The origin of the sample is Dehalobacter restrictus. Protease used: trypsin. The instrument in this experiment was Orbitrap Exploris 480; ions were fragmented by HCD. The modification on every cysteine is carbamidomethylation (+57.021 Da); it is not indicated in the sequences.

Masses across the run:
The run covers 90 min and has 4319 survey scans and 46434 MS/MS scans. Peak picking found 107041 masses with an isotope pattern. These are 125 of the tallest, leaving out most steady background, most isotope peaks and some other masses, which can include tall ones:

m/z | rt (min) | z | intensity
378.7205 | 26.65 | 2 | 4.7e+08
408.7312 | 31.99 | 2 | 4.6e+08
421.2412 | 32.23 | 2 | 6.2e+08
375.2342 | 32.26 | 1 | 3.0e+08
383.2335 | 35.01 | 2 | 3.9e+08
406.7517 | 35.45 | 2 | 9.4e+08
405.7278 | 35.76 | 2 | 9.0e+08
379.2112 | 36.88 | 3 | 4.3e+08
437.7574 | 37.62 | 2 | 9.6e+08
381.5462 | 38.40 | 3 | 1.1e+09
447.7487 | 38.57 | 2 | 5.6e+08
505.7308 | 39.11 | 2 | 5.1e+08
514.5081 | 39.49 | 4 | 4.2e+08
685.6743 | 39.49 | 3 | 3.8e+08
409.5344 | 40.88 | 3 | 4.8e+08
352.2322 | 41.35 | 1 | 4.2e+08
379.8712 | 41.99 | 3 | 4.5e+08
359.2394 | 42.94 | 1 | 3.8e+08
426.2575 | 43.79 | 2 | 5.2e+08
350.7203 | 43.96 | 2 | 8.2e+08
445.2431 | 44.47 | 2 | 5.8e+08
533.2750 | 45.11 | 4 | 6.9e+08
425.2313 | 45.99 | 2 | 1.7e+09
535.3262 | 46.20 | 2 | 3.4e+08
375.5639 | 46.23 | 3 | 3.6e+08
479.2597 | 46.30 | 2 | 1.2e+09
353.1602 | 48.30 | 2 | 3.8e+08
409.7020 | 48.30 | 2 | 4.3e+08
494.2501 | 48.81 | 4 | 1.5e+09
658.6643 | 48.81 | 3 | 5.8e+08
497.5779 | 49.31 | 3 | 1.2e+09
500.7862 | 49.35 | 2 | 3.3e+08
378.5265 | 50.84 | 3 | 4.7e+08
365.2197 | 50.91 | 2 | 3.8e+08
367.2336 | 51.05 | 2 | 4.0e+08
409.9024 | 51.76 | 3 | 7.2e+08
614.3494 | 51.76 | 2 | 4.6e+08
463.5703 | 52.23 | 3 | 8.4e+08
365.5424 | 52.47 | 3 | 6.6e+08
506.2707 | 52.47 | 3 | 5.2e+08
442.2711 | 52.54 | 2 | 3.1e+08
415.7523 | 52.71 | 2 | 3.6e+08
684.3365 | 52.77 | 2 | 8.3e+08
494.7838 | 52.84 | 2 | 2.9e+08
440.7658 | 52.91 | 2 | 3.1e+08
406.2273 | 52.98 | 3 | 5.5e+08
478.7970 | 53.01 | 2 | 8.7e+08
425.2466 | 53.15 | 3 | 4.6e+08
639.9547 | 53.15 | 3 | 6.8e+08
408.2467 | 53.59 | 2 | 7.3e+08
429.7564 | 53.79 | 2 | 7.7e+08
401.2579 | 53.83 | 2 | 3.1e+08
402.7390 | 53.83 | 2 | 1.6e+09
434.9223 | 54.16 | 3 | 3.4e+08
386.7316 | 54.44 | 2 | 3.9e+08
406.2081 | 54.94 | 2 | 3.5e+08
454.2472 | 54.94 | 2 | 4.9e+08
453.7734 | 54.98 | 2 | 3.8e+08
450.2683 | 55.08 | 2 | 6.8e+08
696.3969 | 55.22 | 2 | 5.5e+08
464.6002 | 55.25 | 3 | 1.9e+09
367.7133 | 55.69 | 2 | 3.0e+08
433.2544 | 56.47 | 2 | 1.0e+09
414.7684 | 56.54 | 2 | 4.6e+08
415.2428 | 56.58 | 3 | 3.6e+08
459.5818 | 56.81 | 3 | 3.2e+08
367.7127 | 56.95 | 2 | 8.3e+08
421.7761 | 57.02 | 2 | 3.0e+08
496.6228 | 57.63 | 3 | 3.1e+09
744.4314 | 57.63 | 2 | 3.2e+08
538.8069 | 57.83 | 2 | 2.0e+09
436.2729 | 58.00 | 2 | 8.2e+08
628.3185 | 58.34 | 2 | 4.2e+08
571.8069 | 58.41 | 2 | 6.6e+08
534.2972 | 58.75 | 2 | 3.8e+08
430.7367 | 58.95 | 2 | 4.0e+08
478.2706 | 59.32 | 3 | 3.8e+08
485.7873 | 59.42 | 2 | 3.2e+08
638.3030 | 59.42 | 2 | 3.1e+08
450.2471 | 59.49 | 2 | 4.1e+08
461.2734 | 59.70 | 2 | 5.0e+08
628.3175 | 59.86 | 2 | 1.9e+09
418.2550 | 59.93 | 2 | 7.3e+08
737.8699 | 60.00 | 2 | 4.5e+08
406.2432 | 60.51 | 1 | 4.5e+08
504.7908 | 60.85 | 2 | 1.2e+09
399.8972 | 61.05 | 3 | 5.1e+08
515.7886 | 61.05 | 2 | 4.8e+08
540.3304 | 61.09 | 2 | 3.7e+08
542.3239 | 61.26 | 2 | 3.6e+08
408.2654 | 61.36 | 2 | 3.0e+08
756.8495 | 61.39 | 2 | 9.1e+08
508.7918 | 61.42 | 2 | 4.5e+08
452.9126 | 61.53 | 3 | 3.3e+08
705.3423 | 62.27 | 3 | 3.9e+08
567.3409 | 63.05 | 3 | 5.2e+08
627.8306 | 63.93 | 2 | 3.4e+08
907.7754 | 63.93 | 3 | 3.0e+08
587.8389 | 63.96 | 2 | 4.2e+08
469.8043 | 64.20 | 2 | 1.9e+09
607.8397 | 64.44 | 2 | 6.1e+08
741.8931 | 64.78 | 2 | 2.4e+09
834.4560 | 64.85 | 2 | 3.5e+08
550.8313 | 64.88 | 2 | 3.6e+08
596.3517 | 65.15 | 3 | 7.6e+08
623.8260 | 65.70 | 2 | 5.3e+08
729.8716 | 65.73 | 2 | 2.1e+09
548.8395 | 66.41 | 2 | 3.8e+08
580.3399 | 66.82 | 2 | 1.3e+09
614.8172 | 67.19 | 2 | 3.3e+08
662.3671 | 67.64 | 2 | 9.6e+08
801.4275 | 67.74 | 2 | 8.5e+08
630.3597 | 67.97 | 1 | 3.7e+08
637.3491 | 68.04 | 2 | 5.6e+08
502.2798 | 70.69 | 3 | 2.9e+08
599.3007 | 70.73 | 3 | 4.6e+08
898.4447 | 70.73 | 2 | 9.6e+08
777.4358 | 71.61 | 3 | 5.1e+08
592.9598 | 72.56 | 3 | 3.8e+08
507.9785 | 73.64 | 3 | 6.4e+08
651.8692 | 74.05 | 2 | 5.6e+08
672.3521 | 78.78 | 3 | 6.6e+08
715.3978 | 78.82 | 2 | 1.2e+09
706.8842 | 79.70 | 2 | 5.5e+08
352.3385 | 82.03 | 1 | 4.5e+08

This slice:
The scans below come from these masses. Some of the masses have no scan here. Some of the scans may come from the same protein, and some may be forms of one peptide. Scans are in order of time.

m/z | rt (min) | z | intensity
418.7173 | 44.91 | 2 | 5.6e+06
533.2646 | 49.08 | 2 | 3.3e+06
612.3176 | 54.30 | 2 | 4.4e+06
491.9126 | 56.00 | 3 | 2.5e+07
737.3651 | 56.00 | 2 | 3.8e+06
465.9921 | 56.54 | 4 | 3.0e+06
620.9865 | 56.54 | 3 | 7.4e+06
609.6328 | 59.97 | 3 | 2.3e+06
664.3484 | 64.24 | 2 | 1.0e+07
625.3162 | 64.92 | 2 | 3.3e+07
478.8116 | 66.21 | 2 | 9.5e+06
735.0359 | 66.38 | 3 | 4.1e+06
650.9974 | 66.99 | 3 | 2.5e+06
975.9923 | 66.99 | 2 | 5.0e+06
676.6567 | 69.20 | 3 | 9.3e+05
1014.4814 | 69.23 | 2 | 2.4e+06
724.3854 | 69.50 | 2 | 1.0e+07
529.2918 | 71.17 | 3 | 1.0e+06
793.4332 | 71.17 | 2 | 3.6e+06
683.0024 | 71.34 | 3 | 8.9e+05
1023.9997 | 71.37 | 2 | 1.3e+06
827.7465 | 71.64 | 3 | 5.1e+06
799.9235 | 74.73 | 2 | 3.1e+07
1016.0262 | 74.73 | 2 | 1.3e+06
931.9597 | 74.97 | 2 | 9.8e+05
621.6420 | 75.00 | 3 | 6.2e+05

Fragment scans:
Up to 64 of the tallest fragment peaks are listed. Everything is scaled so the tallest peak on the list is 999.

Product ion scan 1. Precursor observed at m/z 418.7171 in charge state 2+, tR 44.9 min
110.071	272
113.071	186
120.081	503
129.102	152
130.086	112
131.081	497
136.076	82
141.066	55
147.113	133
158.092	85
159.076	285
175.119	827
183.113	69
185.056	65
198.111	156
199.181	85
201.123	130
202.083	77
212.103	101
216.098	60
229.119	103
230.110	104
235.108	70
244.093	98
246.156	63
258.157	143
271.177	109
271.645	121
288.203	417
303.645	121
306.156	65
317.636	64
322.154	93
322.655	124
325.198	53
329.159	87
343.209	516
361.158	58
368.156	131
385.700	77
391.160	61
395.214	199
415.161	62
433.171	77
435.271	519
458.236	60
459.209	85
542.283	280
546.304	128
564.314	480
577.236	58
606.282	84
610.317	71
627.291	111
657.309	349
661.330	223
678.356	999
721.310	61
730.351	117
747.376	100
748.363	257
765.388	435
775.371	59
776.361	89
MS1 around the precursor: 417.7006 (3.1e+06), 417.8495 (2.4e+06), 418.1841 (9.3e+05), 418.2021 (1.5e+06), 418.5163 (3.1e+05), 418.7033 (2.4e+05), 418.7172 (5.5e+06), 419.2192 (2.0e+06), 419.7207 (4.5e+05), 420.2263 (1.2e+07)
Best match: ASNEFLR - almost certain, 99%
Source protein: DNA repair protein RecN (recN, A0A857DGH3)
Marked peaks: y5+ = 678.356 | y1+ = 175.119 | y3+ = 435.271 | imm. F = 120.081 | a2+ = 131.081 | y4+ = 564.314 | y6+ = 765.388 | y2+ = 288.203 | b2+ = 159.076 | y6-NH3+ = 748.363 | y5-NH3+ = 661.330 | y4-H2O+ = 546.304 | y2-NH3+ = 271.177 | y6-H2O+ = 747.376 | internal-NE = 244.093 | y1-NH3+ = 158.092 | internal-SN = 202.083 | internal-NEF = 391.160 | internal-NE-CO = 216.098 | b2-H2O+ = 141.066

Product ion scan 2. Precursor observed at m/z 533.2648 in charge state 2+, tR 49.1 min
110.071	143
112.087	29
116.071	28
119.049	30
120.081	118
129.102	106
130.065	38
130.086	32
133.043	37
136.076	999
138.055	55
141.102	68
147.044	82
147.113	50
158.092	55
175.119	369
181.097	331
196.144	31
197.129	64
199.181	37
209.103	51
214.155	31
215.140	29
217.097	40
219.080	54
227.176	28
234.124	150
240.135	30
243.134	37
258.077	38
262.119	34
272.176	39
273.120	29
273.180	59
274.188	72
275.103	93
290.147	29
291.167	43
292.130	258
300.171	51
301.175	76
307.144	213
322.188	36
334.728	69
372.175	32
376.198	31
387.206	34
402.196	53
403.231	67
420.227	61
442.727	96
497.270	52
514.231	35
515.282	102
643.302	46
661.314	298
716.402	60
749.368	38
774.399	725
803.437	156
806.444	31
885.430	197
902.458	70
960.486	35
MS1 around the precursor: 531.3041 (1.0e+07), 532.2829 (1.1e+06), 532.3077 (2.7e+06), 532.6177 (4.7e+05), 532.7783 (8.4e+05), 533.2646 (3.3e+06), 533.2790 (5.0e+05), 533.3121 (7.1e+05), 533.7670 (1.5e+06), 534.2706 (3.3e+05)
Best match: YQIEEIDR - almost certain, 99%
Source protein: DNA repair protein RecN (recN, A0A857DGH3)
Marked peaks: imm. Y = 136.076 | y6+ = 774.399 | y1+ = 175.119 | y5+ = 661.314 | b2+ = 292.130 | y7-NH3+ = 885.430 | y7-H2O++ = 442.727 | b2-NH3+ = 275.103 | y7+ = 902.458 | y3+ = 403.231 | y1-NH3+ = 158.092 | y5-H2O+ = 643.302 | internal-IE = 243.134 | b3-H2O+ = 387.206 | internal-IEE = 372.175 | imm. R-NH3 = 112.087 | internal-IE-CO = 215.140 | y2-NH3+ = 273.120 | y2+ = 290.147

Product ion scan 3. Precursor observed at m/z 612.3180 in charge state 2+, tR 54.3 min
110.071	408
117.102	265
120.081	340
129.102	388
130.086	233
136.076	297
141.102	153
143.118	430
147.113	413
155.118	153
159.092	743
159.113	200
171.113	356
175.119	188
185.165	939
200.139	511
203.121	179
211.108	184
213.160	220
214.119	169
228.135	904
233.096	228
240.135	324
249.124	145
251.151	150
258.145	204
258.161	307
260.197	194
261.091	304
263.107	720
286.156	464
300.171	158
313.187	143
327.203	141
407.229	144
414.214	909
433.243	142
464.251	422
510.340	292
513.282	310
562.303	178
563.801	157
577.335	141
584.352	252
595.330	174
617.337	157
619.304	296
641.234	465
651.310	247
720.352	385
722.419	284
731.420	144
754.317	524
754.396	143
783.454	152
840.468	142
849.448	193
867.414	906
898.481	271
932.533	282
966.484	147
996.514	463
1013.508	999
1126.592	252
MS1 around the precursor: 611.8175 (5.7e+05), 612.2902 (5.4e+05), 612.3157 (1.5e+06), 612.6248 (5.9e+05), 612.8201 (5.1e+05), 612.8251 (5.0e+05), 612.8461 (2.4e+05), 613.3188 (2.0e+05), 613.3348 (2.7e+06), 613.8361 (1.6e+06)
Best match: GLSVFTGETGAGK - almost certain, 99%
Source protein: DNA repair protein RecN (recN, A0A857DGH3)
Marked peaks: y9+ = 867.414 | a2+ = 143.118 | y1+ = 147.113 | y1-H2O+ = 129.102 | y8+ = 720.352 | b2+ = 171.113 | imm. F = 120.081 | b3-H2O+ = 240.135 | y7+ = 619.304 | y1-NH3+ = 130.086 | b3+ = 258.145 | y10+ = 966.484 | y5+ = 433.243
Probably co-isolated: VQFNSAIGPYK (2+), giving b2+ = 228.135 | y3+ = 407.229 | y4+ = 464.251 | y5+ = 577.335 | y8+ = 849.448 | y9+ = 996.514

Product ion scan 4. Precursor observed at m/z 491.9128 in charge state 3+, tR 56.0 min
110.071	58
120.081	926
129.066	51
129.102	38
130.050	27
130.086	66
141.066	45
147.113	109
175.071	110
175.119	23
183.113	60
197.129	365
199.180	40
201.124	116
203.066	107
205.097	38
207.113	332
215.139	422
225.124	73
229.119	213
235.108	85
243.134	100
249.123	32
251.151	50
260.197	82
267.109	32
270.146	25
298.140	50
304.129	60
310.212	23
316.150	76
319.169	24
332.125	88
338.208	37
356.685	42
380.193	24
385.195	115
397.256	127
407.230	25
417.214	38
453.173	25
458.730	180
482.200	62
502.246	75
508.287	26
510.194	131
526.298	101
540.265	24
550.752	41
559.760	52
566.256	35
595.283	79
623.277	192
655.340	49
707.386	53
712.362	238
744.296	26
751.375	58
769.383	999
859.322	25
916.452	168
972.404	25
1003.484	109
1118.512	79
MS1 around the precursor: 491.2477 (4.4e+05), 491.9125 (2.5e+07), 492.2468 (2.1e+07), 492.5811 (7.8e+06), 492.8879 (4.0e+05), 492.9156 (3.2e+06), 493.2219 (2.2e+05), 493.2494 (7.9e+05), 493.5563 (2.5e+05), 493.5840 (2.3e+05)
Best match: ELLDSFGGEEHLK - almost certain, 99%
Source protein: DNA repair protein RecN (recN, A0A857DGH3)
Marked peaks: y7+ = 769.383 | imm. F = 120.081 | a2+ = 215.139 | internal-SF-CO = 207.113 | y6+ = 712.362 | internal-LD = 229.119 | y8++ = 458.730 | y8+ = 916.452 | y3+ = 397.256 | internal-LD-CO = 201.124 | y7++ = 385.195 | internal-DS-CO = 175.071 | y9+ = 1003.484 | y1+ = 147.113 | internal-DS = 203.066 | y4+ = 526.298 | b2+ = 243.134 | internal-SF = 235.108 | y2+ = 260.197 | y10+ = 1118.512 | internal-LDS = 316.150 | y9++ = 502.246 | b2-H2O+ = 225.124 | y1-NH3+ = 130.086 | imm. H = 110.071 | y7-H2O+ = 751.375 | y10++ = 559.760 | internal-LDS-H2O = 298.140 | internal-HL = 251.151 | y5+ = 655.340 | y6++ = 356.685 | y10-H2O++ = 550.752 | internal-FG = 205.097 | y1-H2O+ = 129.102 | b3-H2O+ = 338.208 | internal-EH = 267.109 | y4-H2O+ = 508.287 | internal-GEEH = 453.173 | internal-EHL = 380.193 | y5-H2O++ = 319.169 | b5-H2O+ = 540.265

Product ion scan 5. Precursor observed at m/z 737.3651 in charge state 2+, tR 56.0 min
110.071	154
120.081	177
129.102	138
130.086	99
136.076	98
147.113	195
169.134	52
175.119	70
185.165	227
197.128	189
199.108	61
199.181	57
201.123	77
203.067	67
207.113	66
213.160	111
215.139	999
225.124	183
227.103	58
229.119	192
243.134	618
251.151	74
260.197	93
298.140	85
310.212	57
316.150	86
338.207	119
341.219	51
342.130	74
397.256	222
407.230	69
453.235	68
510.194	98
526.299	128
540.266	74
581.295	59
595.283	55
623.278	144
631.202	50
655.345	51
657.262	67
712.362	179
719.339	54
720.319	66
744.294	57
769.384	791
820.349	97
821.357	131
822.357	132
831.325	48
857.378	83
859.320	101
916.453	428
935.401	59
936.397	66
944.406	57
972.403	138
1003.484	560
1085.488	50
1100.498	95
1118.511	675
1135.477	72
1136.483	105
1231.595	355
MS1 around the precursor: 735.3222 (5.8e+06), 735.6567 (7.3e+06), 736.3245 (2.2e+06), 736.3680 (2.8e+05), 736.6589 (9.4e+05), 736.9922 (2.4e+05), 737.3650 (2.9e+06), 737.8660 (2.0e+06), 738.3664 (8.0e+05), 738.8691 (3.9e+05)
The same neutral mass as scan 4, in a different charge state and at about the same time. Recurring here: that scan's y3+, y4+, y5+, y6+, y7+, y8+, y9+ and y10+.
Best match: ELLDSFGGEEHLK - almost certain, 99%
Source protein: DNA repair protein RecN (recN, A0A857DGH3)
Marked peaks: a2+ = 215.139 | y7+ = 769.384 | y10+ = 1118.511 | b2+ = 243.134 | y9+ = 1003.484 | y8+ = 916.453 | y11+ = 1231.595 | y3+ = 397.256 | y1+ = 147.113 | internal-LD = 229.119 | b2-H2O+ = 225.124 | y6+ = 712.362 | imm. F = 120.081 | imm. H = 110.071 | y1-H2O+ = 129.102 | y4+ = 526.299 | b3-H2O+ = 338.207 | y1-NH3+ = 130.086 | y10-H2O+ = 1100.498 | y2+ = 260.197 | internal-LDS = 316.150 | internal-LDS-H2O = 298.140 | internal-LD-CO = 201.123 | internal-HL = 251.151 | b5-H2O+ = 540.266 | b4-H2O+ = 453.235 | internal-DS = 203.067 | y5+ = 655.345

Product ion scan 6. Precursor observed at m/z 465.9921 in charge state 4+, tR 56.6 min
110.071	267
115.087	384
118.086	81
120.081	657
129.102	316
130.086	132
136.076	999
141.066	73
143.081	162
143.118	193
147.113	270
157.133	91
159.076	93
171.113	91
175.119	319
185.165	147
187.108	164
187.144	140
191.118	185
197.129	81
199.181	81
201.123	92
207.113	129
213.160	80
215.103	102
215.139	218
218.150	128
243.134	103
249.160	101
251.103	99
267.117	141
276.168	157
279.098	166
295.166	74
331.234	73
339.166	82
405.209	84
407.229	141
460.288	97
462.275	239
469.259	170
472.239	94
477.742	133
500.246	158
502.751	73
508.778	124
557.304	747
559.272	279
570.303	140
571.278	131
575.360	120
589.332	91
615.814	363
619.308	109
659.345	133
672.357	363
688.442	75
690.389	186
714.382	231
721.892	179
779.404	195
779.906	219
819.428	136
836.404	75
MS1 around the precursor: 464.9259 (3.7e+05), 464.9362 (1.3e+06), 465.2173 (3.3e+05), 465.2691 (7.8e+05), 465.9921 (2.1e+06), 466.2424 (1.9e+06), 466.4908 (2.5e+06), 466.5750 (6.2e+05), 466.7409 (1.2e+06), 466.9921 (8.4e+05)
Best match: DKLDFEPGRLDGIETR - highly likely, 90%
Source protein: DNA repair protein RecN (recN, A0A857DGH3)
Marked peaks: y10++ = 557.304 | imm. F = 120.081 | y1+ = 175.119 | y2+ = 276.168 | y9++ = 508.778 | b5+ = 619.308 | b4+ = 472.239 | y3+ = 405.209

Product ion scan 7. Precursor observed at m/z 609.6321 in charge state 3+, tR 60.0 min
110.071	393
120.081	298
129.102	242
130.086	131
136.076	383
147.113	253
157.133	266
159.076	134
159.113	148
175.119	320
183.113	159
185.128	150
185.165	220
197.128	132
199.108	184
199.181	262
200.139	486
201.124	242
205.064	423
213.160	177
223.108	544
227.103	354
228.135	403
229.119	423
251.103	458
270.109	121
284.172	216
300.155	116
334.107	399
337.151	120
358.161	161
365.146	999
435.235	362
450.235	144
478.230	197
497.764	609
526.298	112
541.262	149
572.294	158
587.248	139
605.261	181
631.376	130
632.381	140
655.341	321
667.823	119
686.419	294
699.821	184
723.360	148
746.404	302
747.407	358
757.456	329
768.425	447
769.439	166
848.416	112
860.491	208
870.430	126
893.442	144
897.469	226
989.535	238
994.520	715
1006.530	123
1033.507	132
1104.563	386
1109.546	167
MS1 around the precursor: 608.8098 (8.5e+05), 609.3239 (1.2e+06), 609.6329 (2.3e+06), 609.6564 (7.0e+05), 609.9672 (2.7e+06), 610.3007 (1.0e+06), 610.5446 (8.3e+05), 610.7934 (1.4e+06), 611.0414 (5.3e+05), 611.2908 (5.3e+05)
Best match: M[Oxidation]GELSALDPEIEELHK - almost certain, 99%
Source protein: DNA repair protein RecN (recN, A0A857DGH3)
Marked peaks: y8+ = 994.520 | y8++ = 497.764 | y6+ = 768.425 | b2+ = 205.064 | b3+ = 334.107 | imm. H = 110.071 | y5+ = 655.341 | y1+ = 147.113 | y1-H2O+ = 129.102 | y7+ = 897.469 | y2+ = 284.172 | b6+ = 605.261 | y9+ = 1109.546 | b6-CH4SO+ = 541.262 | b6-H2O+ = 587.248 | y1-NH3+ = 130.086 | b3-CH4SO+ = 270.109 | internal-GEL = 300.155 | y4+ = 526.298

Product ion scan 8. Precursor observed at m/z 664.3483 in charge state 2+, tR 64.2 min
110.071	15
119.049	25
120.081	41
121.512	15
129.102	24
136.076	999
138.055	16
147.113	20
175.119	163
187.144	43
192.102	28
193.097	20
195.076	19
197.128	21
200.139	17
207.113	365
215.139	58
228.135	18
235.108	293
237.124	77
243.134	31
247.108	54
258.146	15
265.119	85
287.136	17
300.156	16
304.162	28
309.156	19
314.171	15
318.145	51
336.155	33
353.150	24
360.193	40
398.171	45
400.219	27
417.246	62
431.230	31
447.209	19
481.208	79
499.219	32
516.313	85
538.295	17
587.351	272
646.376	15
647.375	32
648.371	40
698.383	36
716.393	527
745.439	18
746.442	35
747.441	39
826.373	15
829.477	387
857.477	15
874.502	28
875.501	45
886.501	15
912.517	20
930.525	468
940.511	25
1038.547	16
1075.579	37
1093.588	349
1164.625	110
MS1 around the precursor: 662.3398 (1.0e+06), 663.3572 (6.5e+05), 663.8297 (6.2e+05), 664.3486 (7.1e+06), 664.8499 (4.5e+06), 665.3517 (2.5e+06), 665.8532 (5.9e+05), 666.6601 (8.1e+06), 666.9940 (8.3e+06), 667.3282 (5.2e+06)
Best match: YAYTIEAVLER - almost certain, 99%
Source protein: DNA repair protein RecN (recN, A0A857DGH3)
Marked peaks: imm. Y = 136.076 | y6+ = 716.393 | y8+ = 930.525 | y7+ = 829.477 | a2+ = 207.113 | y9+ = 1093.588 | b2+ = 235.108 | y5+ = 587.351 | y1+ = 175.119 | y10+ = 1164.625 | internal-YT = 265.119 | y4+ = 516.313 | b4-H2O+ = 481.208 | internal-YT-CO = 237.124 | y3+ = 417.246 | internal-TI = 215.139 | internal-YT-H2O = 247.108 | internal-AYT-H2O = 318.145 | b3+ = 398.171 | internal-TI-CO = 187.144 | y9-H2O+ = 1075.579 | y6-H2O+ = 698.383 | internal-AYT = 336.155 | b4+ = 499.219 | internal-IE = 243.134 | y2+ = 304.162 | y3-NH3+ = 400.219 | internal-TI-H2O = 197.128 | y8-H2O+ = 912.517 | y9-H2O++ = 538.295 | y2-NH3+ = 287.136 | internal-EAV = 300.156 | internal-IEA = 314.171

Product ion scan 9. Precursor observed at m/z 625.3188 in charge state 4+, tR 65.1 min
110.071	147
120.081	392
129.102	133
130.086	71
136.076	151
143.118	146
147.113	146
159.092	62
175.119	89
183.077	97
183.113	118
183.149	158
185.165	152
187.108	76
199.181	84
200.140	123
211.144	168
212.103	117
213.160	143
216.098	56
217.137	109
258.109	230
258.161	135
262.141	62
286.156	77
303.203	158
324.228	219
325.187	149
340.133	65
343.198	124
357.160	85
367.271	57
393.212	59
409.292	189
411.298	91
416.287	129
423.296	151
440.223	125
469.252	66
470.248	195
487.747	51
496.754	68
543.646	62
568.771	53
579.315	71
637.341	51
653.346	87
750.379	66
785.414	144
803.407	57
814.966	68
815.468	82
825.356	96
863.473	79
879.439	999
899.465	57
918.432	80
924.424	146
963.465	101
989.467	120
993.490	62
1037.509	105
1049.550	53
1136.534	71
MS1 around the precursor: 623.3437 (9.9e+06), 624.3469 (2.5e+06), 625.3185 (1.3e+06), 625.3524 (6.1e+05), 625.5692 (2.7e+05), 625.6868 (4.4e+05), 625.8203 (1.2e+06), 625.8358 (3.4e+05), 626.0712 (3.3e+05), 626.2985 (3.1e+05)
Best match: QVLCITHSAPIAAFADSHFGIDK - highly likely, 90%
Source protein: DNA repair protein RecN (recN, A0A857DGH3)
Marked peaks: imm. F = 120.081 | b8++ = 470.248 | imm. H = 110.071 | y1+ = 147.113 | y1-H2O+ = 129.102 | a2+ = 200.140 | y9+ = 989.467 | y8+ = 918.432 | y5+ = 579.315 | y1-NH3+ = 130.086 | y10+ = 1136.534 | b9-H2O++ = 496.754 | y2+ = 262.141 | b9-NH3+ = 993.490 | y7+ = 803.407 | y10++ = 568.771 | b12-H2O++ = 637.341
Probably co-isolated: EAGIPEMISFR (2+), giving y1+ = 175.119 | b3+ = 258.109 | y5+ = 653.346 | y7+ = 879.439 | y9+ = 1049.550

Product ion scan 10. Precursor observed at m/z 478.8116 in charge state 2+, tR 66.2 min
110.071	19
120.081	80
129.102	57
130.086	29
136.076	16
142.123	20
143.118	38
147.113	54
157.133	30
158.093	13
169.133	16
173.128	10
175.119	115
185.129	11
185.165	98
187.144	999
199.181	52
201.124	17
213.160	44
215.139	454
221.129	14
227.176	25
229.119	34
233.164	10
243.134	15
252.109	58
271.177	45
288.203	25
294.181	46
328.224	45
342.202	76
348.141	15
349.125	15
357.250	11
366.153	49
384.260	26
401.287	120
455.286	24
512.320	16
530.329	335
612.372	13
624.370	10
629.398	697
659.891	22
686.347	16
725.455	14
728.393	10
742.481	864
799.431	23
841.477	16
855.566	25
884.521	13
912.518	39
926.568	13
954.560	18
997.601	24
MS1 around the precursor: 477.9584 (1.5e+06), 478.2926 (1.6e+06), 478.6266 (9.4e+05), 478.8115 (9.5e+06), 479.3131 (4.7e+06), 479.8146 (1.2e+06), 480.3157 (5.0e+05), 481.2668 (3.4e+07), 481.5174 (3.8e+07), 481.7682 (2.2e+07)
Best match: TLIVEILR - almost certain, 99%
Source protein: Stage 0 sporulation protein A homolog (GQ588_02655, A0A857DN57)
Marked peaks: a2+ = 187.144 | y6+ = 742.481 | y5+ = 629.398 | b2+ = 215.139 | y4+ = 530.329 | y3+ = 401.287 | y1+ = 175.119 | internal-IV-CO = 185.165 | internal-IVE = 342.202 | internal-LI-CO = 199.181 | y2-NH3+ = 271.177 | b3+ = 328.224 | internal-IV = 213.160 | internal-VE = 229.119 | y3-NH3+ = 384.260 | internal-LI = 227.176 | y2+ = 288.203 | y7+ = 855.566 | internal-LIVE = 455.286 | internal-VE-CO = 201.124 | y4-H2O+ = 512.320 | internal-EI = 243.134 | y6-NH3+ = 725.455 | y5-NH3+ = 612.372 | y1-NH3+ = 158.093

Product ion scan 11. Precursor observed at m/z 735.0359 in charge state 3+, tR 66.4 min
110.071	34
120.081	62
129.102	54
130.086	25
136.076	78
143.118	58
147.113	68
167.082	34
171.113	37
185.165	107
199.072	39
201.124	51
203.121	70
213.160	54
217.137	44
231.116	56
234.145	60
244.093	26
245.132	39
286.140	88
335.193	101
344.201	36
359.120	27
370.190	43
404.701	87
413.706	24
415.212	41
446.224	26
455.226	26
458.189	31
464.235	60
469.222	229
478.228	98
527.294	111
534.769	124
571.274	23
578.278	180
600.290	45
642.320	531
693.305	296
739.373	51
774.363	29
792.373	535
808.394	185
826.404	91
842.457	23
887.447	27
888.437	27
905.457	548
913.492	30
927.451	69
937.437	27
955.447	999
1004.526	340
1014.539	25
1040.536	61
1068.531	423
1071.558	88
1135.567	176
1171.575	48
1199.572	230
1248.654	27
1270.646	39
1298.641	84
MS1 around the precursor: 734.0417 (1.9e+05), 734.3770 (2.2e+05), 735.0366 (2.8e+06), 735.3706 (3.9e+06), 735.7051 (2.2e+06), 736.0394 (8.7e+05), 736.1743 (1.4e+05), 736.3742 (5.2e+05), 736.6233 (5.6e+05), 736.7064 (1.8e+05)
Best match: RALADDPSEIMVIVDNETSK - almost certain, 99%
Source protein: Preprotein translocase subunit TatB (GQ588_14790, A0A857DN45)
Marked peaks: b9+ = 955.447 | y8+ = 905.457 | y7+ = 792.373 | b6+ = 642.320 | b10+ = 1068.531 | y9+ = 1004.526 | y6+ = 693.305 | b11+ = 1199.572 | b9-H2O++ = 469.222 | b8-H2O+ = 808.394 | y5+ = 578.278 | y10+ = 1135.567 | b10++ = 534.769 | b5+ = 527.294 | internal-VI-CO = 185.165 | y3+ = 335.193 | b9++ = 478.228 | b8+ = 826.404 | b8-H2O++ = 404.701 | b12+ = 1298.641 | internal-MV-CO = 203.121 | a9+ = 927.451 | y1+ = 147.113 | a10+ = 1040.536 | y2+ = 234.145 | y4+ = 464.235 | internal-MV = 231.116 | y1-H2O+ = 129.102 | internal-VI = 213.160 | b7+ = 739.373 | a11+ = 1171.575 | b11++ = 600.290 | internal-IM-CO = 217.137 | b7++ = 370.190 | a12+ = 1270.646 | internal-IM = 245.132 | internal-IMV = 344.201 | internal-VDNE = 458.189 | y7-H2O+ = 774.363 | b9-H2O+ = 937.437 | y11+ = 1248.654 | internal-DNE = 359.120 | y8-NH3+ = 888.437 | y8-H2O+ = 887.447 | internal-NE = 244.093 | y4-H2O+ = 446.224 | y1-NH3+ = 130.086 | b8++ = 413.706

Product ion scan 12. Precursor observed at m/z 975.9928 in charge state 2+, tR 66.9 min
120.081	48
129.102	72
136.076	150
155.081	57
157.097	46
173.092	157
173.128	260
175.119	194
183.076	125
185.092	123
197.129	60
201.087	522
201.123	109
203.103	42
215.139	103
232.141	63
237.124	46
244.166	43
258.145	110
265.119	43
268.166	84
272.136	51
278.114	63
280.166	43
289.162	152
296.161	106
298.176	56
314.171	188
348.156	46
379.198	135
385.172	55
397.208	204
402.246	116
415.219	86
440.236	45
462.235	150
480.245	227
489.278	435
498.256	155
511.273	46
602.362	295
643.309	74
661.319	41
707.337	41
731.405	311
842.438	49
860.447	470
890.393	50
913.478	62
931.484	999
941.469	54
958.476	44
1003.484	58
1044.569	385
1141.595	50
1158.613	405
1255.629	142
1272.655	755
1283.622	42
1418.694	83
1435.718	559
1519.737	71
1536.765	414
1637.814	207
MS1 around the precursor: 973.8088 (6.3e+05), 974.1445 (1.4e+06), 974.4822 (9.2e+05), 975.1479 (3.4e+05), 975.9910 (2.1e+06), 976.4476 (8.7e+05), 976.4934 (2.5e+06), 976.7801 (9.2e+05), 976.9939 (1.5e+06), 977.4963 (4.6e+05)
Best match: EALTTYNNLAEELSLNR - almost certain, 99%
Source protein: DNA repair protein RecN (recN, A0A857DGH3)
Marked peaks: y8+ = 931.484 | y11+ = 1272.655 | y12+ = 1435.718 | b2+ = 201.087 | y7+ = 860.447 | y4+ = 489.278 | y13+ = 1536.765 | y10+ = 1158.613 | y9+ = 1044.569 | y6+ = 731.405 | y5+ = 602.362 | internal-LS-CO = 173.128 | y14+ = 1637.814 | b4-H2O+ = 397.208 | y1+ = 175.119 | b3+ = 314.171 | a2+ = 173.092 | b5-H2O+ = 498.256 | y2+ = 289.162 | imm. Y = 136.076 | y11-NH3+ = 1255.629 | b2-H2O+ = 183.076 | internal-TT-H2O = 185.092 | y3+ = 402.246 | internal-LS = 201.123 | b3-H2O+ = 296.161 | internal-LT = 215.139 | b4+ = 415.219 | y12-NH3+ = 1418.694 | y13-NH3+ = 1519.737 | internal-YN = 278.114 | y8-H2O+ = 913.478 | internal-LT-H2O = 197.129 | y2-NH3+ = 272.136 | y10-NH3+ = 1141.595 | b8-NH3+ = 890.393 | y7-H2O+ = 842.438 | internal-TY-CO = 237.124 | internal-TY = 265.119 | internal-TT = 203.103 | b6-H2O+ = 661.319

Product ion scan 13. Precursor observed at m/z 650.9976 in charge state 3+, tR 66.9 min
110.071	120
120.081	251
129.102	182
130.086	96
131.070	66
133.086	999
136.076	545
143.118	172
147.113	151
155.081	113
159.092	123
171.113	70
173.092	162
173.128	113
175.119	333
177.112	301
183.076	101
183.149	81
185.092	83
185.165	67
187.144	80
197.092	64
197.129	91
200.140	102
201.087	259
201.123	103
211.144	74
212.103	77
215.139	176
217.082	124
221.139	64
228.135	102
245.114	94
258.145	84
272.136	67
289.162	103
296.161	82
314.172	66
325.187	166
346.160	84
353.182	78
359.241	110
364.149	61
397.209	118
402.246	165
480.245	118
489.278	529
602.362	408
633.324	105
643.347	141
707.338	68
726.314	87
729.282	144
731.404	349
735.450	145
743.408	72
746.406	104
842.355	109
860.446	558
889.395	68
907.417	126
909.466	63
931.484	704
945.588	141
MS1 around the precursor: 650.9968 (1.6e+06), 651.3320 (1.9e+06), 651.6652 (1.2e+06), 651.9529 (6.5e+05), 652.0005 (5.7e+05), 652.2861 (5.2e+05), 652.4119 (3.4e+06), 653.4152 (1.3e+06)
Same neutral mass as scan 12, in a different charge state and at about the same time. The peaks in common include scan 12's y1+, y2+, y3+, y4+, y5+, y6+, y7+ and y8+.
Best match: EALTTYNNLAEELSLNR - almost certain, 99%
Source protein: DNA repair protein RecN (recN, A0A857DGH3)
Marked peaks: y8+ = 931.484 | y7+ = 860.446 | imm. Y = 136.076 | y4+ = 489.278 | y5+ = 602.362 | y6+ = 731.404 | y1+ = 175.119 | b2+ = 201.087 | internal-LT = 215.139 | y3+ = 402.246 | a2+ = 173.092 | b8+ = 907.417 | b4-H2O+ = 397.209 | internal-LS-CO = 173.128 | y2+ = 289.162 | internal-LS = 201.123 | internal-NL = 228.135 | internal-NL-CO = 200.140 | b2-H2O+ = 183.076 | internal-LT-H2O = 197.129 | b3-H2O+ = 296.161 | internal-LT-CO = 187.144 | y2-NH3+ = 272.136 | b3+ = 314.172

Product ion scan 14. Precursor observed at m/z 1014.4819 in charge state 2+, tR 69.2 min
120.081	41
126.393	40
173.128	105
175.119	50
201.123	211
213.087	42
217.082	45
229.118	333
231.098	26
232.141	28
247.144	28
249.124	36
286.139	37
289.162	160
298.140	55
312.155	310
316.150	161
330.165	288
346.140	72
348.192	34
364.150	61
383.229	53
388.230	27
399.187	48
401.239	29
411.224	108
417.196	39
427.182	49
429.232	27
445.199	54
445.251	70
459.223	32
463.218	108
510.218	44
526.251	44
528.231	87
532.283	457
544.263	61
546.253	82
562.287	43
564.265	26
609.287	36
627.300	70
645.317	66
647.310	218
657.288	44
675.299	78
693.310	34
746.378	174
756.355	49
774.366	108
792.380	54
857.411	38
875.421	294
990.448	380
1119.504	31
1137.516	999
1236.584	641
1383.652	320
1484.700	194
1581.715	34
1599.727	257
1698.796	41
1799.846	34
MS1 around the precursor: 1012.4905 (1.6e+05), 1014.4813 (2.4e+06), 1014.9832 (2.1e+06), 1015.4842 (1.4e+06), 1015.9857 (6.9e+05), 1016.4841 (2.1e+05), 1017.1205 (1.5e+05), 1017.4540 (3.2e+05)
Best match: VETVDTFVFDEVDSGVGGR - almost certain, 99%
Source protein: DNA repair protein RecN (recN, A0A857DGH3)
Marked peaks: y11+ = 1137.516 | y12+ = 1236.584 | y6+ = 532.283 | y10+ = 990.448 | b2+ = 229.118 | y13+ = 1383.652 | b3-H2O+ = 312.155 | y9+ = 875.421 | b3+ = 330.165 | y15+ = 1599.727 | y7+ = 647.310 | a2+ = 201.123 | y14+ = 1484.700 | y8+ = 746.378 | internal-TVD = 316.150 | y3+ = 289.162 | internal-VDTF = 463.218 | b4-H2O+ = 411.224 | b7-H2O+ = 774.366 | internal-DTF-H2O = 346.140 | b6-H2O+ = 627.300 | y5+ = 445.251 | b5+ = 544.263 | internal-DTF = 364.150 | internal-TVD-H2O = 298.140 | b7+ = 792.380 | y1+ = 175.119 | internal-DT = 217.082 | b5-H2O+ = 526.251 | internal-ET-H2O = 213.087 | y16+ = 1698.796 | imm. F = 120.081 | internal-TVDT = 417.196 | y9-H2O+ = 857.411 | internal-TF = 249.124 | y17+ = 1799.846 | y15-H2O+ = 1581.715 | internal-TFV = 348.192 | y11-H2O+ = 1119.504 | a4+ = 401.239 | internal-FV = 247.144 | y2+ = 232.141 | y4+ = 388.230 | b4+ = 429.232 | internal-ET = 231.098

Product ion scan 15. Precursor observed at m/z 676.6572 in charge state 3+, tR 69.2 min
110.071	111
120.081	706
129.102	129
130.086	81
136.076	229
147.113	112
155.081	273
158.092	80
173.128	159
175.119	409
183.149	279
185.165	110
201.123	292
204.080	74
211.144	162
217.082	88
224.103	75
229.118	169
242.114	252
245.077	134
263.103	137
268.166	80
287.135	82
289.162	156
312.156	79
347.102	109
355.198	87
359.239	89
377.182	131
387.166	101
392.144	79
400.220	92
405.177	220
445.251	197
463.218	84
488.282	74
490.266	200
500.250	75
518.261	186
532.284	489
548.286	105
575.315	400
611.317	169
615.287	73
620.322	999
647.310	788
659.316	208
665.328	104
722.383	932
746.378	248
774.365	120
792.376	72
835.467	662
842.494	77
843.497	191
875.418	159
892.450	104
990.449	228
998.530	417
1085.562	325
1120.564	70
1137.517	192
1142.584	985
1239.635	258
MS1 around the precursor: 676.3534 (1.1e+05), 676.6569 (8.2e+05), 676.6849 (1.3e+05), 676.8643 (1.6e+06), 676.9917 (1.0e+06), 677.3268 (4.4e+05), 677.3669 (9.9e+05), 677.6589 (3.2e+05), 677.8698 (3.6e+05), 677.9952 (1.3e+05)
The same neutral mass as scan 14, in a different charge state and at about the same time. Recurring here: scan 14's y3+, y5+, y6+, y7+, y8+, y9+, y10+ and y11+.
Best match: VETVDTFVFDEVDSGVGGR - almost certain, 99%
Source protein: DNA repair protein RecN (recN, A0A857DGH3)
Marked peaks: y7+ = 647.310 | imm. F = 120.081 | y6+ = 532.284 | y1+ = 175.119 | a2+ = 201.123 | y8+ = 746.378 | y10+ = 990.449 | y5+ = 445.251 | y11+ = 1137.517 | b2+ = 229.118 | y9+ = 875.418 | y3+ = 289.162 | b7-H2O+ = 774.365 | internal-VDTF = 463.218 | y1-NH3+ = 158.092 | b3-H2O+ = 312.156 | internal-FDE = 392.144 | b7+ = 792.376
Probably co-isolated: LPGSYLFSEIAR (2+), giving b2+ = 211.144 | b3+ = 268.166 | b4+ = 355.198 | y3+ = 359.239 | y4+ = 488.282 | b5+ = 518.261 | y5+ = 575.315 | y6+ = 722.383 | y7+ = 835.467 | y8+ = 998.530 | y9+ = 1085.562 | y10+ = 1142.584 | y11+ = 1239.635

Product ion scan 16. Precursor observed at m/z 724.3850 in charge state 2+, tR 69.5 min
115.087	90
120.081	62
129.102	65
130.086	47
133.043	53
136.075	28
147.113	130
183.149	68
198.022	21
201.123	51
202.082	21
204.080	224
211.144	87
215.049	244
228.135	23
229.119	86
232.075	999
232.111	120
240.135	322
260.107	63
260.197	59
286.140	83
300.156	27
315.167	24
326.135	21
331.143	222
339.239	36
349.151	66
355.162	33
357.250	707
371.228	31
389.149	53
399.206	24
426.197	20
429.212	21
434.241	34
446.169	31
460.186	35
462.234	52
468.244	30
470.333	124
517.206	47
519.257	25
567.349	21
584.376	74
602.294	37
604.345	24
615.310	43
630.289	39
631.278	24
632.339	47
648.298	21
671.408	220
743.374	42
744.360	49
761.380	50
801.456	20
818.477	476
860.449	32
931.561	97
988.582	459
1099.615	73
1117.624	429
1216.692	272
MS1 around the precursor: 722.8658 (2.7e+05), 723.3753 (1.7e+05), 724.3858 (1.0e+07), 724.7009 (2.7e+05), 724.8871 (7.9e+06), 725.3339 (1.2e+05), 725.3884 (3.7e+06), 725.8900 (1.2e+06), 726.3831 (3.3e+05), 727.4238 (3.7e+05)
Best match: ACVEGIFSNLPLK - almost certain, 99%
Source protein: DNA repair protein RecN (recN, A0A857DGH3)
Marked peaks: b2+ = 232.075 | y3+ = 357.250 | y7+ = 818.477 | y9+ = 988.582 | y10+ = 1117.624 | y11+ = 1216.692 | a2+ = 204.080 | b3+ = 331.143 | y6+ = 671.408 | y1+ = 147.113 | y4+ = 470.333 | internal-CV-CO = 232.111 | y8+ = 931.561 | internal-LP = 211.144 | internal-VE = 229.119 | internal-VEG = 286.140 | y5+ = 584.376 | y10-H2O+ = 1099.615 | internal-LP-CO = 183.149 | internal-FSN = 349.151 | y1-H2O+ = 129.102 | internal-CV = 260.107 | imm. F = 120.081 | y2+ = 260.197 | imm. C(cam) = 133.043 | internal-CVE = 389.149 | internal-IFSN = 462.234 | internal-VE-CO = 201.123 | y1-NH3+ = 130.086 | b5+ = 517.206 | b6+ = 630.289 | a6+ = 602.294 | y3-H2O+ = 339.239 | b4+ = 460.186 | internal-CVEG = 446.169 | internal-EGI = 300.156 | internal-SNL = 315.167 | internal-NL = 228.135 | y5-NH3+ = 567.349 | internal-SN = 202.082 | y7-NH3+ = 801.456

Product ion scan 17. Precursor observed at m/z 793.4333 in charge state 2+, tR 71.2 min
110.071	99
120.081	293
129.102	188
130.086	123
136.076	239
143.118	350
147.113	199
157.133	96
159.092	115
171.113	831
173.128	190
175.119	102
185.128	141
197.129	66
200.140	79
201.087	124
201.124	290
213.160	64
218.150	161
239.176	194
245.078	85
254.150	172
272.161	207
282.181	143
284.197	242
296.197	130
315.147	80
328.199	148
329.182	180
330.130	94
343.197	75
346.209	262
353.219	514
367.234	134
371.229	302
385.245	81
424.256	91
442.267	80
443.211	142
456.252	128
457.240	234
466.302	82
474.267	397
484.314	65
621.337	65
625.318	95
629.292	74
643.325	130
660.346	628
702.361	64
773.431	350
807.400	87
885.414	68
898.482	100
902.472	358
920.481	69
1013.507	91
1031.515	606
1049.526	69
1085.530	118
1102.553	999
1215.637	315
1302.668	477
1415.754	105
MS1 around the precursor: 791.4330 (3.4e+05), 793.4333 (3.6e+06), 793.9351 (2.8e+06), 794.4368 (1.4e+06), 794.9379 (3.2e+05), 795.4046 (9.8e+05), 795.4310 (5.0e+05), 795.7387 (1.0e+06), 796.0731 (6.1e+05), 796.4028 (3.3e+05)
Best match: VALSLAEELWQQAK - almost certain, 99%
Source protein: DNA repair protein RecN (recN, A0A857DGH3)
Marked peaks: y9+ = 1102.553 | b2+ = 171.113 | y5+ = 660.346 | y8+ = 1031.515 | b4-H2O+ = 353.219 | y11+ = 1302.668 | y4+ = 474.267 | y7+ = 902.472 | a2+ = 143.118 | y6+ = 773.431 | y10+ = 1215.637 | b4+ = 371.229 | y2-NH3+ = 201.124 | y3+ = 346.209 | b3+ = 284.197 | y4-NH3+ = 457.240 | internal-ALS = 272.161 | y1+ = 147.113 | y1-H2O+ = 129.102 | y3-NH3+ = 329.182 | internal-ALS-H2O = 254.150 | y2+ = 218.150 | y3-H2O+ = 328.199 | internal-LAEE = 443.211 | internal-AL = 185.128 | y5-NH3+ = 643.325 | internal-AE = 201.087 | y1-NH3+ = 130.086 | y9-NH3+ = 1085.530 | imm. W = 159.092 | y12+ = 1415.754 | internal-AL-CO = 157.133 | internal-AEE = 330.130 | y8-H2O+ = 1013.507 | b5-H2O+ = 466.302 | internal-ALSL = 385.245 | internal-WQ = 315.147 | y2-H2O+ = 200.140 | b5+ = 484.314

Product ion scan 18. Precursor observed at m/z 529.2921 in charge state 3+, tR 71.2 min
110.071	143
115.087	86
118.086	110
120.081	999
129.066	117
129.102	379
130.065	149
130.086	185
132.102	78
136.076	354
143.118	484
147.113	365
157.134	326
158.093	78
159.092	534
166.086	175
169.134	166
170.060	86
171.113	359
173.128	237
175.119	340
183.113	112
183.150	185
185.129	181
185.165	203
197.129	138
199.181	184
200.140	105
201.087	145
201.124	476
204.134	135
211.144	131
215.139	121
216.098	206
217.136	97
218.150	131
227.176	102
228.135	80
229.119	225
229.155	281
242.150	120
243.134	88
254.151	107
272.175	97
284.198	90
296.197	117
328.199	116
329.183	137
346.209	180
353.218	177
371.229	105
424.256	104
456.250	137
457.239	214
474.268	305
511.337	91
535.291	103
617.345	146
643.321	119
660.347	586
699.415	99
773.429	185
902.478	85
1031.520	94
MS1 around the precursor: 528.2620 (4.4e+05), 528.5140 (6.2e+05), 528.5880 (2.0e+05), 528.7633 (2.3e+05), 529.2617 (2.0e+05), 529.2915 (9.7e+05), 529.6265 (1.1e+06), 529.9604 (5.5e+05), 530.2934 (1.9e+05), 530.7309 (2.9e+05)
Same neutral mass as scan 17, in a different charge state and at about the same time. The peaks in common include scan 17's y1+, y2+, y3+, y4+, y5+, y6+, y7+ and y8+.
Best match: VALSLAEELWQQAK - almost certain, 99%
Source protein: DNA repair protein RecN (recN, A0A857DGH3)
Marked peaks: y5+ = 660.347 | imm. W = 159.092 | a2+ = 143.118 | y2-NH3+ = 201.124 | y1-H2O+ = 129.102 | y1+ = 147.113 | b2+ = 171.113 | y4+ = 474.268 | y4-NH3+ = 457.239 | y1-NH3+ = 130.086 | y6+ = 773.429 | y3+ = 346.209 | b4-H2O+ = 353.218 | y3-NH3+ = 329.183 | y2+ = 218.150 | y5-NH3+ = 643.321 | y3-H2O+ = 328.199 | b4+ = 371.229 | y2-H2O+ = 200.140 | y8+ = 1031.520 | b3+ = 284.198 | y7+ = 902.478

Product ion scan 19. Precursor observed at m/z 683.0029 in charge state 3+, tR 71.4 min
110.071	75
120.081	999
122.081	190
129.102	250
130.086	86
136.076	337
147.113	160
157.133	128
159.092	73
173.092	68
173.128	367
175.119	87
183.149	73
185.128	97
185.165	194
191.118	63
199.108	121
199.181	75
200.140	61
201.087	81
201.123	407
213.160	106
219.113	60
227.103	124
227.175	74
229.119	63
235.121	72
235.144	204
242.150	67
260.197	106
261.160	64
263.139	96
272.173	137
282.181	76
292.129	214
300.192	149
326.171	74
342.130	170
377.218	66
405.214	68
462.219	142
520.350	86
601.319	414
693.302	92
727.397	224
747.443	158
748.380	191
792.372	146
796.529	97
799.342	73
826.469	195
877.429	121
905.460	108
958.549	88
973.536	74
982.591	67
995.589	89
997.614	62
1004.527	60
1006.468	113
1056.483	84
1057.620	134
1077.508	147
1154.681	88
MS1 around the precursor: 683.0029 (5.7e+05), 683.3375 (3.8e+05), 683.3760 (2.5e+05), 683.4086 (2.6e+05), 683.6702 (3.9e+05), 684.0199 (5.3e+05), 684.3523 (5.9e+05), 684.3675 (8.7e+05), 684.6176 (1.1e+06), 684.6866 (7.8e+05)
Relative to scan 11, the neutral mass is about 156.10 Da lighter. The peaks in common include scan 11's y1+, y6+, y7+, y8+ and y9+. Moved by the same mass: scan 11's b9+ to 799.342 (b8+ here).
Best match: ALADDPSEIMVIVDNETSK - highly likely, 90%
Source protein: Preprotein translocase subunit TatB (GQ588_14790, A0A857DN45)
Marked peaks: y1-H2O+ = 129.102 | y1+ = 147.113 | y7+ = 792.372 | a2+ = 157.133 | y8+ = 905.460 | b2+ = 185.128 | y6+ = 693.302 | y1-NH3+ = 130.086 | b8+ = 799.342 | y3-H2O++ = 159.092 | y9+ = 1004.527

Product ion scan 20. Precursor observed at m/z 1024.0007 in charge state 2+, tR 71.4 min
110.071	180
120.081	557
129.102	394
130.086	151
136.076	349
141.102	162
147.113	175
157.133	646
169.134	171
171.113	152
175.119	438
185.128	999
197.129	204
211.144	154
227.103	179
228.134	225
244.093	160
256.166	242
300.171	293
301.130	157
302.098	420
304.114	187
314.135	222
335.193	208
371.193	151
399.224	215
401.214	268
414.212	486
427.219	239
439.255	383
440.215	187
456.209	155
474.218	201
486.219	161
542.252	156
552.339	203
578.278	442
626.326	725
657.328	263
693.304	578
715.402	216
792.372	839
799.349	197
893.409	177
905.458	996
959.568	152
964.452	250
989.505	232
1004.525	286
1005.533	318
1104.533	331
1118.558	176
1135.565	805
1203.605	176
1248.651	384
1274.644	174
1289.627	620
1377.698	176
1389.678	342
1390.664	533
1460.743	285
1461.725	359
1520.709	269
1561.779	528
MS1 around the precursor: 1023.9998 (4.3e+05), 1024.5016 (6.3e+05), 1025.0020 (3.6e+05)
The same neutral mass as scan 19, in a different charge state and at about the same time. Recurring here: that scan's b2+, b8+, y1+, y6+, y7+, y8+ and y9+.
Best match: ALADDPSEIMVIVDNETSK - almost certain, 99%
Source protein: Preprotein translocase subunit TatB (GQ588_14790, A0A857DN45)
Marked peaks: b2+ = 185.128 | y8+ = 905.458 | y7+ = 792.372 | y10+ = 1135.565 | a2+ = 157.133 | y6+ = 693.304 | y14+ = 1561.779 | y5+ = 578.278 | internal-ADD = 302.098 | y1-H2O+ = 129.102 | y11+ = 1248.651 | y9+ M+1 = 1005.533 | y9+ = 1004.525 | internal-PSEIMV = 657.328 | b3+ = 256.166 | internal-PSEI = 427.219 | internal-PSE = 314.135 | y3+ = 335.193 | b8+ = 799.349 | y12+ = 1377.698 | y1+ = 147.113 | b5+ = 486.219 | b4+ = 371.193 | y1-NH3+ = 130.086

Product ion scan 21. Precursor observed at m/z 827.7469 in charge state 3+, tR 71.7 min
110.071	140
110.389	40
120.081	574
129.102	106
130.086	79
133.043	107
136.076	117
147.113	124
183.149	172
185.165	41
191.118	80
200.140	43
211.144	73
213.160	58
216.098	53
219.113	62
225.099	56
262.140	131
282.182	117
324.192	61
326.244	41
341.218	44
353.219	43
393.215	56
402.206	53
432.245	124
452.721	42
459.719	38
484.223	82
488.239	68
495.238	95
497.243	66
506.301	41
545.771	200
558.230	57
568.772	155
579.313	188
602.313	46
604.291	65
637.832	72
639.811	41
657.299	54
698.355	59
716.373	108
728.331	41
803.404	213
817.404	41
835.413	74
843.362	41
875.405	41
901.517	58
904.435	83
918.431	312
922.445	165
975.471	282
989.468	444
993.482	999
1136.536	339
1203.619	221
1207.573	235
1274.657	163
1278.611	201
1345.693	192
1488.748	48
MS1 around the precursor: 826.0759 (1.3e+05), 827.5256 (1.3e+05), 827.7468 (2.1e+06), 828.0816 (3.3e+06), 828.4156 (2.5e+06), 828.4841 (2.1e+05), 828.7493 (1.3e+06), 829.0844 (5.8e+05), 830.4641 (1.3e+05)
Compared with scan 9, the neutral mass is about 17.03 Da lighter. Shared peaks include scan 9's y1+, y2+, y5+, y7+, y8+, y9+, y10+ and y10++.
Best match: [Gln->pyro-Glu]-QVLCITHSAPIAAFADSHFGIDK - almost certain, 99%
Source protein: DNA repair protein RecN (recN, A0A857DGH3)
Marked peaks: b9+ = 993.482 | imm. F = 120.081 | y9+ = 989.468 | y10+ = 1136.536 | y8+ = 918.431 | b9-H2O+ = 975.471 | y11+ = 1207.573 | b11+ = 1203.619 | y7+ = 803.404 | y12+ = 1278.611 | b10++ = 545.771 | b13+ = 1345.693 | y5+ = 579.313 | internal-PI-CO = 183.149 | b8+ = 922.445 | b12+ = 1274.657 | y10++ = 568.772 | imm. H = 110.071 | y2+ = 262.140 | y4+ = 432.245 | y1+ = 147.113 | internal-API = 282.182 | y6+ = 716.373 | imm. C(cam) = 133.043 | y1-H2O+ = 129.102 | y9++ = 495.238 | b8-H2O+ = 904.435 | b4+ = 484.223 | internal-AF-CO = 191.118 | y1-NH3+ = 130.086 | b7+ = 835.413 | internal-PI = 211.144 | b12++ = 637.832 | b9-H2O++ = 488.239 | b9++ = 497.243 | y11++ = 604.291 | internal-AF = 219.113 | b3+ = 324.192 | b6+ = 698.355 | internal-VL = 213.160 | internal-HS = 225.099 | y7++ = 402.206 | y14+ = 1488.748 | b11++ = 602.313 | internal-APIA = 353.219 | b8-H2O++ = 452.721 | b7-H2O+ = 817.404 | internal-VL-CO = 185.165 | y12++ = 639.811 | y8++ = 459.719

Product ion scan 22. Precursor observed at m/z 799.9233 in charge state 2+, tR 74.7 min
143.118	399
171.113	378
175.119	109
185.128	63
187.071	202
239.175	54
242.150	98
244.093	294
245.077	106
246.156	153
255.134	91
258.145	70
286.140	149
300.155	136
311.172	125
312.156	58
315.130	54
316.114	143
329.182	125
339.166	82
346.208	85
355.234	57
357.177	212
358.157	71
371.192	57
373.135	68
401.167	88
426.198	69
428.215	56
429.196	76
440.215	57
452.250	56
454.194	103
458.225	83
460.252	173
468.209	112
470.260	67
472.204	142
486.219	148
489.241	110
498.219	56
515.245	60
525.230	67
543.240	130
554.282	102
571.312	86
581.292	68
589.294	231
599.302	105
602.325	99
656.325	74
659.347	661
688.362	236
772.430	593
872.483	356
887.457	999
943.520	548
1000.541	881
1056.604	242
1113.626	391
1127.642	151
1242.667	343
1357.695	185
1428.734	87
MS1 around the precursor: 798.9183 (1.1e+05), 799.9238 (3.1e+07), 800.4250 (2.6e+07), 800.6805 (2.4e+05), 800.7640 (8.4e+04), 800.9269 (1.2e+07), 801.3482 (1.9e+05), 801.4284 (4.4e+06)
Best match: GLADELLDLGLNEAR - almost certain, 99%
Source protein: DNA repair protein RecN (recN, A0A857DGH3)
Marked peaks: y8+ = 887.457 | y9+ = 1000.541 | y6+ = 659.347 | y7+ = 772.430 | a2+ = 143.118 | y10+ = 1113.626 | b2+ = 171.113 | y11+ = 1242.667 | internal-NE = 244.093 | b4+ = 357.177 | internal-AD = 187.071 | y12+ = 1357.695 | y2+ = 246.156 | internal-DLG = 286.140 | b5+ = 486.219 | internal-ADE = 316.114 | internal-LAD = 300.155 | a4+ = 329.182 | b5-H2O+ = 468.209 | y4+ = 489.241 | y1+ = 175.119 | internal-DE = 245.077 | b6+ = 599.302 | y5+ = 602.325 | b3+ = 242.150 | y13+ = 1428.734 | a6+ = 571.312 | a5+ = 458.225 | b4-H2O+ = 339.166 | internal-LADE = 429.196 | b6-H2O+ = 581.292 | internal-LA = 185.128 | internal-LNEA = 428.215 | internal-NEA = 315.130

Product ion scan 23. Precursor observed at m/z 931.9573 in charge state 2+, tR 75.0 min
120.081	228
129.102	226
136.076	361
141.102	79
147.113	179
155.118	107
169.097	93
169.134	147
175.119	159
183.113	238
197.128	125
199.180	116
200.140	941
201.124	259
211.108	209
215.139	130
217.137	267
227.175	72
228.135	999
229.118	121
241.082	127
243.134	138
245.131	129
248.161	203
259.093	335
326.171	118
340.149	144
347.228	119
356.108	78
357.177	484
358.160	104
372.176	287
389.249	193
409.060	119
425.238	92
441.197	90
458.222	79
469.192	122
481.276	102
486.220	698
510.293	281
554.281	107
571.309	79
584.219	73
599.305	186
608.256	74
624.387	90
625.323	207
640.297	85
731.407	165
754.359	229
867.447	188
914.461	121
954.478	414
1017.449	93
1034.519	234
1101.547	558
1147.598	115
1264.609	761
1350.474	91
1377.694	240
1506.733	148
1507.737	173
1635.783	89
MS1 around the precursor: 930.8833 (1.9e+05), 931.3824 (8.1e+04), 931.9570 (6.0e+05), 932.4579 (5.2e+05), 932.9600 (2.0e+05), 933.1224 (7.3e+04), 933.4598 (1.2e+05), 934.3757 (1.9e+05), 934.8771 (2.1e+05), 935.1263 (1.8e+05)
Best match: NLEEIYFSLEDYVTK - almost certain, 99%
Source protein: DNA repair protein RecN (recN, A0A857DGH3)
Marked peaks: b2+ = 228.135 | a2+ = 200.140 | y10+ = 1264.609 | b4+ = 486.220 | y9+ = 1101.547 | b3+ = 357.177 | y8+ = 954.478 | imm. Y = 136.076 | internal-EE = 259.093 | internal-LEE = 372.176 | y4+ = 510.293 | internal-SL = 201.124 | y11+ = 1377.694 | internal-SL-H2O = 183.113 | y6+ = 754.359 | imm. F = 120.081 | y1-H2O+ = 129.102 | b2-NH3+ = 211.108 | y5+ = 625.323 | y2+ = 248.161 | y7+ = 867.447 | b5+ = 599.305 | y1+ = 147.113 | y12+ M+1 = 1507.737 | y12+ = 1506.733 | b3-NH3+ = 340.149 | internal-LE = 243.134 | internal-LE-CO = 215.139 | internal-EE-H2O = 241.082 | b4-NH3+ = 469.192 | y3+ = 347.228 | internal-LED = 358.160 | y13+ = 1635.783 | a4+ = 458.222 | a5+ = 571.309

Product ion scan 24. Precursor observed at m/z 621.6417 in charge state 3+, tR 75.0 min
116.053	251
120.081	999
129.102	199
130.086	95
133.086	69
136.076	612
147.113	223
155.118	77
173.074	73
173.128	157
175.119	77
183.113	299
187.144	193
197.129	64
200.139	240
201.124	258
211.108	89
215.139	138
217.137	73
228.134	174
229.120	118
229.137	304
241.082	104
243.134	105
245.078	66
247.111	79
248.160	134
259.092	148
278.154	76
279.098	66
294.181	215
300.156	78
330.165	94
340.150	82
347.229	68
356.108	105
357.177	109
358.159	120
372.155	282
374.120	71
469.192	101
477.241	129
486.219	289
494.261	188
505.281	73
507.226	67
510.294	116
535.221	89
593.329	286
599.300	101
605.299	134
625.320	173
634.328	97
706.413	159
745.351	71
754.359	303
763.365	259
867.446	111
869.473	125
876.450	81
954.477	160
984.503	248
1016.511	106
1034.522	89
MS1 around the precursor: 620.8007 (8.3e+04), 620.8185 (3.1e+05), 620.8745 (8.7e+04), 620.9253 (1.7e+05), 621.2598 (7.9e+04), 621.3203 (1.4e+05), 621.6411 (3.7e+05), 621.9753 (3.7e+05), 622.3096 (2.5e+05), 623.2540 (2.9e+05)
The same neutral mass as scan 23, at another charge and at about the same time. Recurring here: that scan's y1+, y2+, y3+, y4+, y5+, y6+, y7+ and y8+.
Best match: NLEEIYFSLEDYVTK - almost certain, 99%
Source protein: DNA repair protein RecN (recN, A0A857DGH3)
Marked peaks: imm. F = 120.081 | imm. Y = 136.076 | y6+ = 754.359 | internal-SL-H2O = 183.113 | b4+ = 486.219 | internal-SL = 201.124 | a2+ = 200.139 | y1+ = 147.113 | y1-H2O+ = 129.102 | b2+ = 228.134 | y5+ = 625.320 | y8+ = 954.477 | internal-SL-CO = 173.128 | internal-EE = 259.092 | internal-LE-CO = 215.139 | y2+ = 248.160 | internal-LED = 358.159 | y4+ = 510.294 | y7+ = 867.446 | b3+ = 357.177 | internal-LE = 243.134 | internal-EE-H2O = 241.082 | b5+ = 599.300 | b4-NH3+ = 469.192 | y1-NH3+ = 130.086 | internal-SLE = 330.165 | b2-NH3+ = 211.108 | b3-NH3+ = 340.150 | y3+ = 347.229 | internal-DY = 279.098 | internal-ED = 245.078

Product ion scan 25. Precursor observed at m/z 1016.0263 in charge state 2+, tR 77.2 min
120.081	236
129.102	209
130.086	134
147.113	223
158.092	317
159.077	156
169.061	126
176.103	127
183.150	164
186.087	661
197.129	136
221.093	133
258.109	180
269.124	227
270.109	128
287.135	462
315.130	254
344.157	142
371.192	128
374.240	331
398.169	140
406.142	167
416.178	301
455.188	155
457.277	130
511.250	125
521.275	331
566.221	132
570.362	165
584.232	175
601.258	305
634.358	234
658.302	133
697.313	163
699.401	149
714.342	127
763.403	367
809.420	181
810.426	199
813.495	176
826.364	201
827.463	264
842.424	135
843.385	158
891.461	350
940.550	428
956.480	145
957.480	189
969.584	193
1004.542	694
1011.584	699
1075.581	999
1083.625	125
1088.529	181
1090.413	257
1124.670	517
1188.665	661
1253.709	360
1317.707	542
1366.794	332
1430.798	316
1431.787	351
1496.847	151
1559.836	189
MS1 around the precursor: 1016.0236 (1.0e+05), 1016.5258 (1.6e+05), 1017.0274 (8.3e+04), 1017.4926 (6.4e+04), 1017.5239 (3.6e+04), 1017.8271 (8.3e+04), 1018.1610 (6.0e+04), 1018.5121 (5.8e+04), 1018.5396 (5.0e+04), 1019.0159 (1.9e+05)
Best match: no reliable match

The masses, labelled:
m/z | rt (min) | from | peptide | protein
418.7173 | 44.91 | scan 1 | ASNEFLR | recN
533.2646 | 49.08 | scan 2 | YQIEEIDR | recN
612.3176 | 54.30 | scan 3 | GLSVFTGETGAGK | recN
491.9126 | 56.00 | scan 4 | ELLDSFGGEEHLK | recN
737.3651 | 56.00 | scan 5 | ELLDSFGGEEHLK | recN
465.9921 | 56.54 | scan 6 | DKLDFEPGRLDGIETR | recN
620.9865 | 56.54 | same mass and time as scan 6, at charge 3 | DKLDFEPGRLDGIETR | recN
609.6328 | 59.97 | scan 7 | M[Oxidation]GELSALDPEIEELHK | recN
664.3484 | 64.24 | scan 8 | YAYTIEAVLER | recN
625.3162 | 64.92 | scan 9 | QVLCITHSAPIAAFADSHFGIDK | recN
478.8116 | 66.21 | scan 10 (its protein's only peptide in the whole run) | TLIVEILR | Stage 0 sporulation protein A homolog (A0A857DN57) (rests on one peptide)
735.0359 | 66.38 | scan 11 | RALADDPSEIMVIVDNETSK | Preprotein translocase subunit TatB (A0A857DN45)
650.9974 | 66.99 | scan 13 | EALTTYNNLAEELSLNR | recN
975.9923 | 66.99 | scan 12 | EALTTYNNLAEELSLNR | recN
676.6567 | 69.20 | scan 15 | VETVDTFVFDEVDSGVGGR | recN
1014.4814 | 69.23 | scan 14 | VETVDTFVFDEVDSGVGGR | recN
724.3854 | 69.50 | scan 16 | ACVEGIFSNLPLK | recN
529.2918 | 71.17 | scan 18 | VALSLAEELWQQAK | recN
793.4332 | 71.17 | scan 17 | VALSLAEELWQQAK | recN
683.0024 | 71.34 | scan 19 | ALADDPSEIMVIVDNETSK | Preprotein translocase subunit TatB (A0A857DN45)
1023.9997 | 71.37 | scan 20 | ALADDPSEIMVIVDNETSK | Preprotein translocase subunit TatB (A0A857DN45)
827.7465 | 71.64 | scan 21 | [Gln->pyro-Glu]-QVLCITHSAPIAAFADSHFGIDK | recN
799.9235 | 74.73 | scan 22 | GLADELLDLGLNEAR | recN
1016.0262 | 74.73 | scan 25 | unlabelled | -
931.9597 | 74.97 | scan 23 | NLEEIYFSLEDYVTK | recN
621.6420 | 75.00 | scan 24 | NLEEIYFSLEDYVTK | recN

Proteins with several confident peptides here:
- Scans 1, 2, 3, 4, 5, 6, 7, 8, 9, 12, 13, 14, 15, 16, 17, 18, 21, 22, 23 and 24: 14 peptides of DNA repair protein RecN (recN, A0A857DGH3). These scans cover residues 23-35, 50-56, 62-74, 144-156, 194-201, 258-288, 294-309, 319-329, 356-372, 382-396, 453-471, 488-510 and 542-555 of its 556 residues.
- Scans 11, 19 and 20: 2 peptides of Preprotein translocase subunit TatB (GQ588_14790, A0A857DN45). These scans cover residues 20-39 of its 71 residues.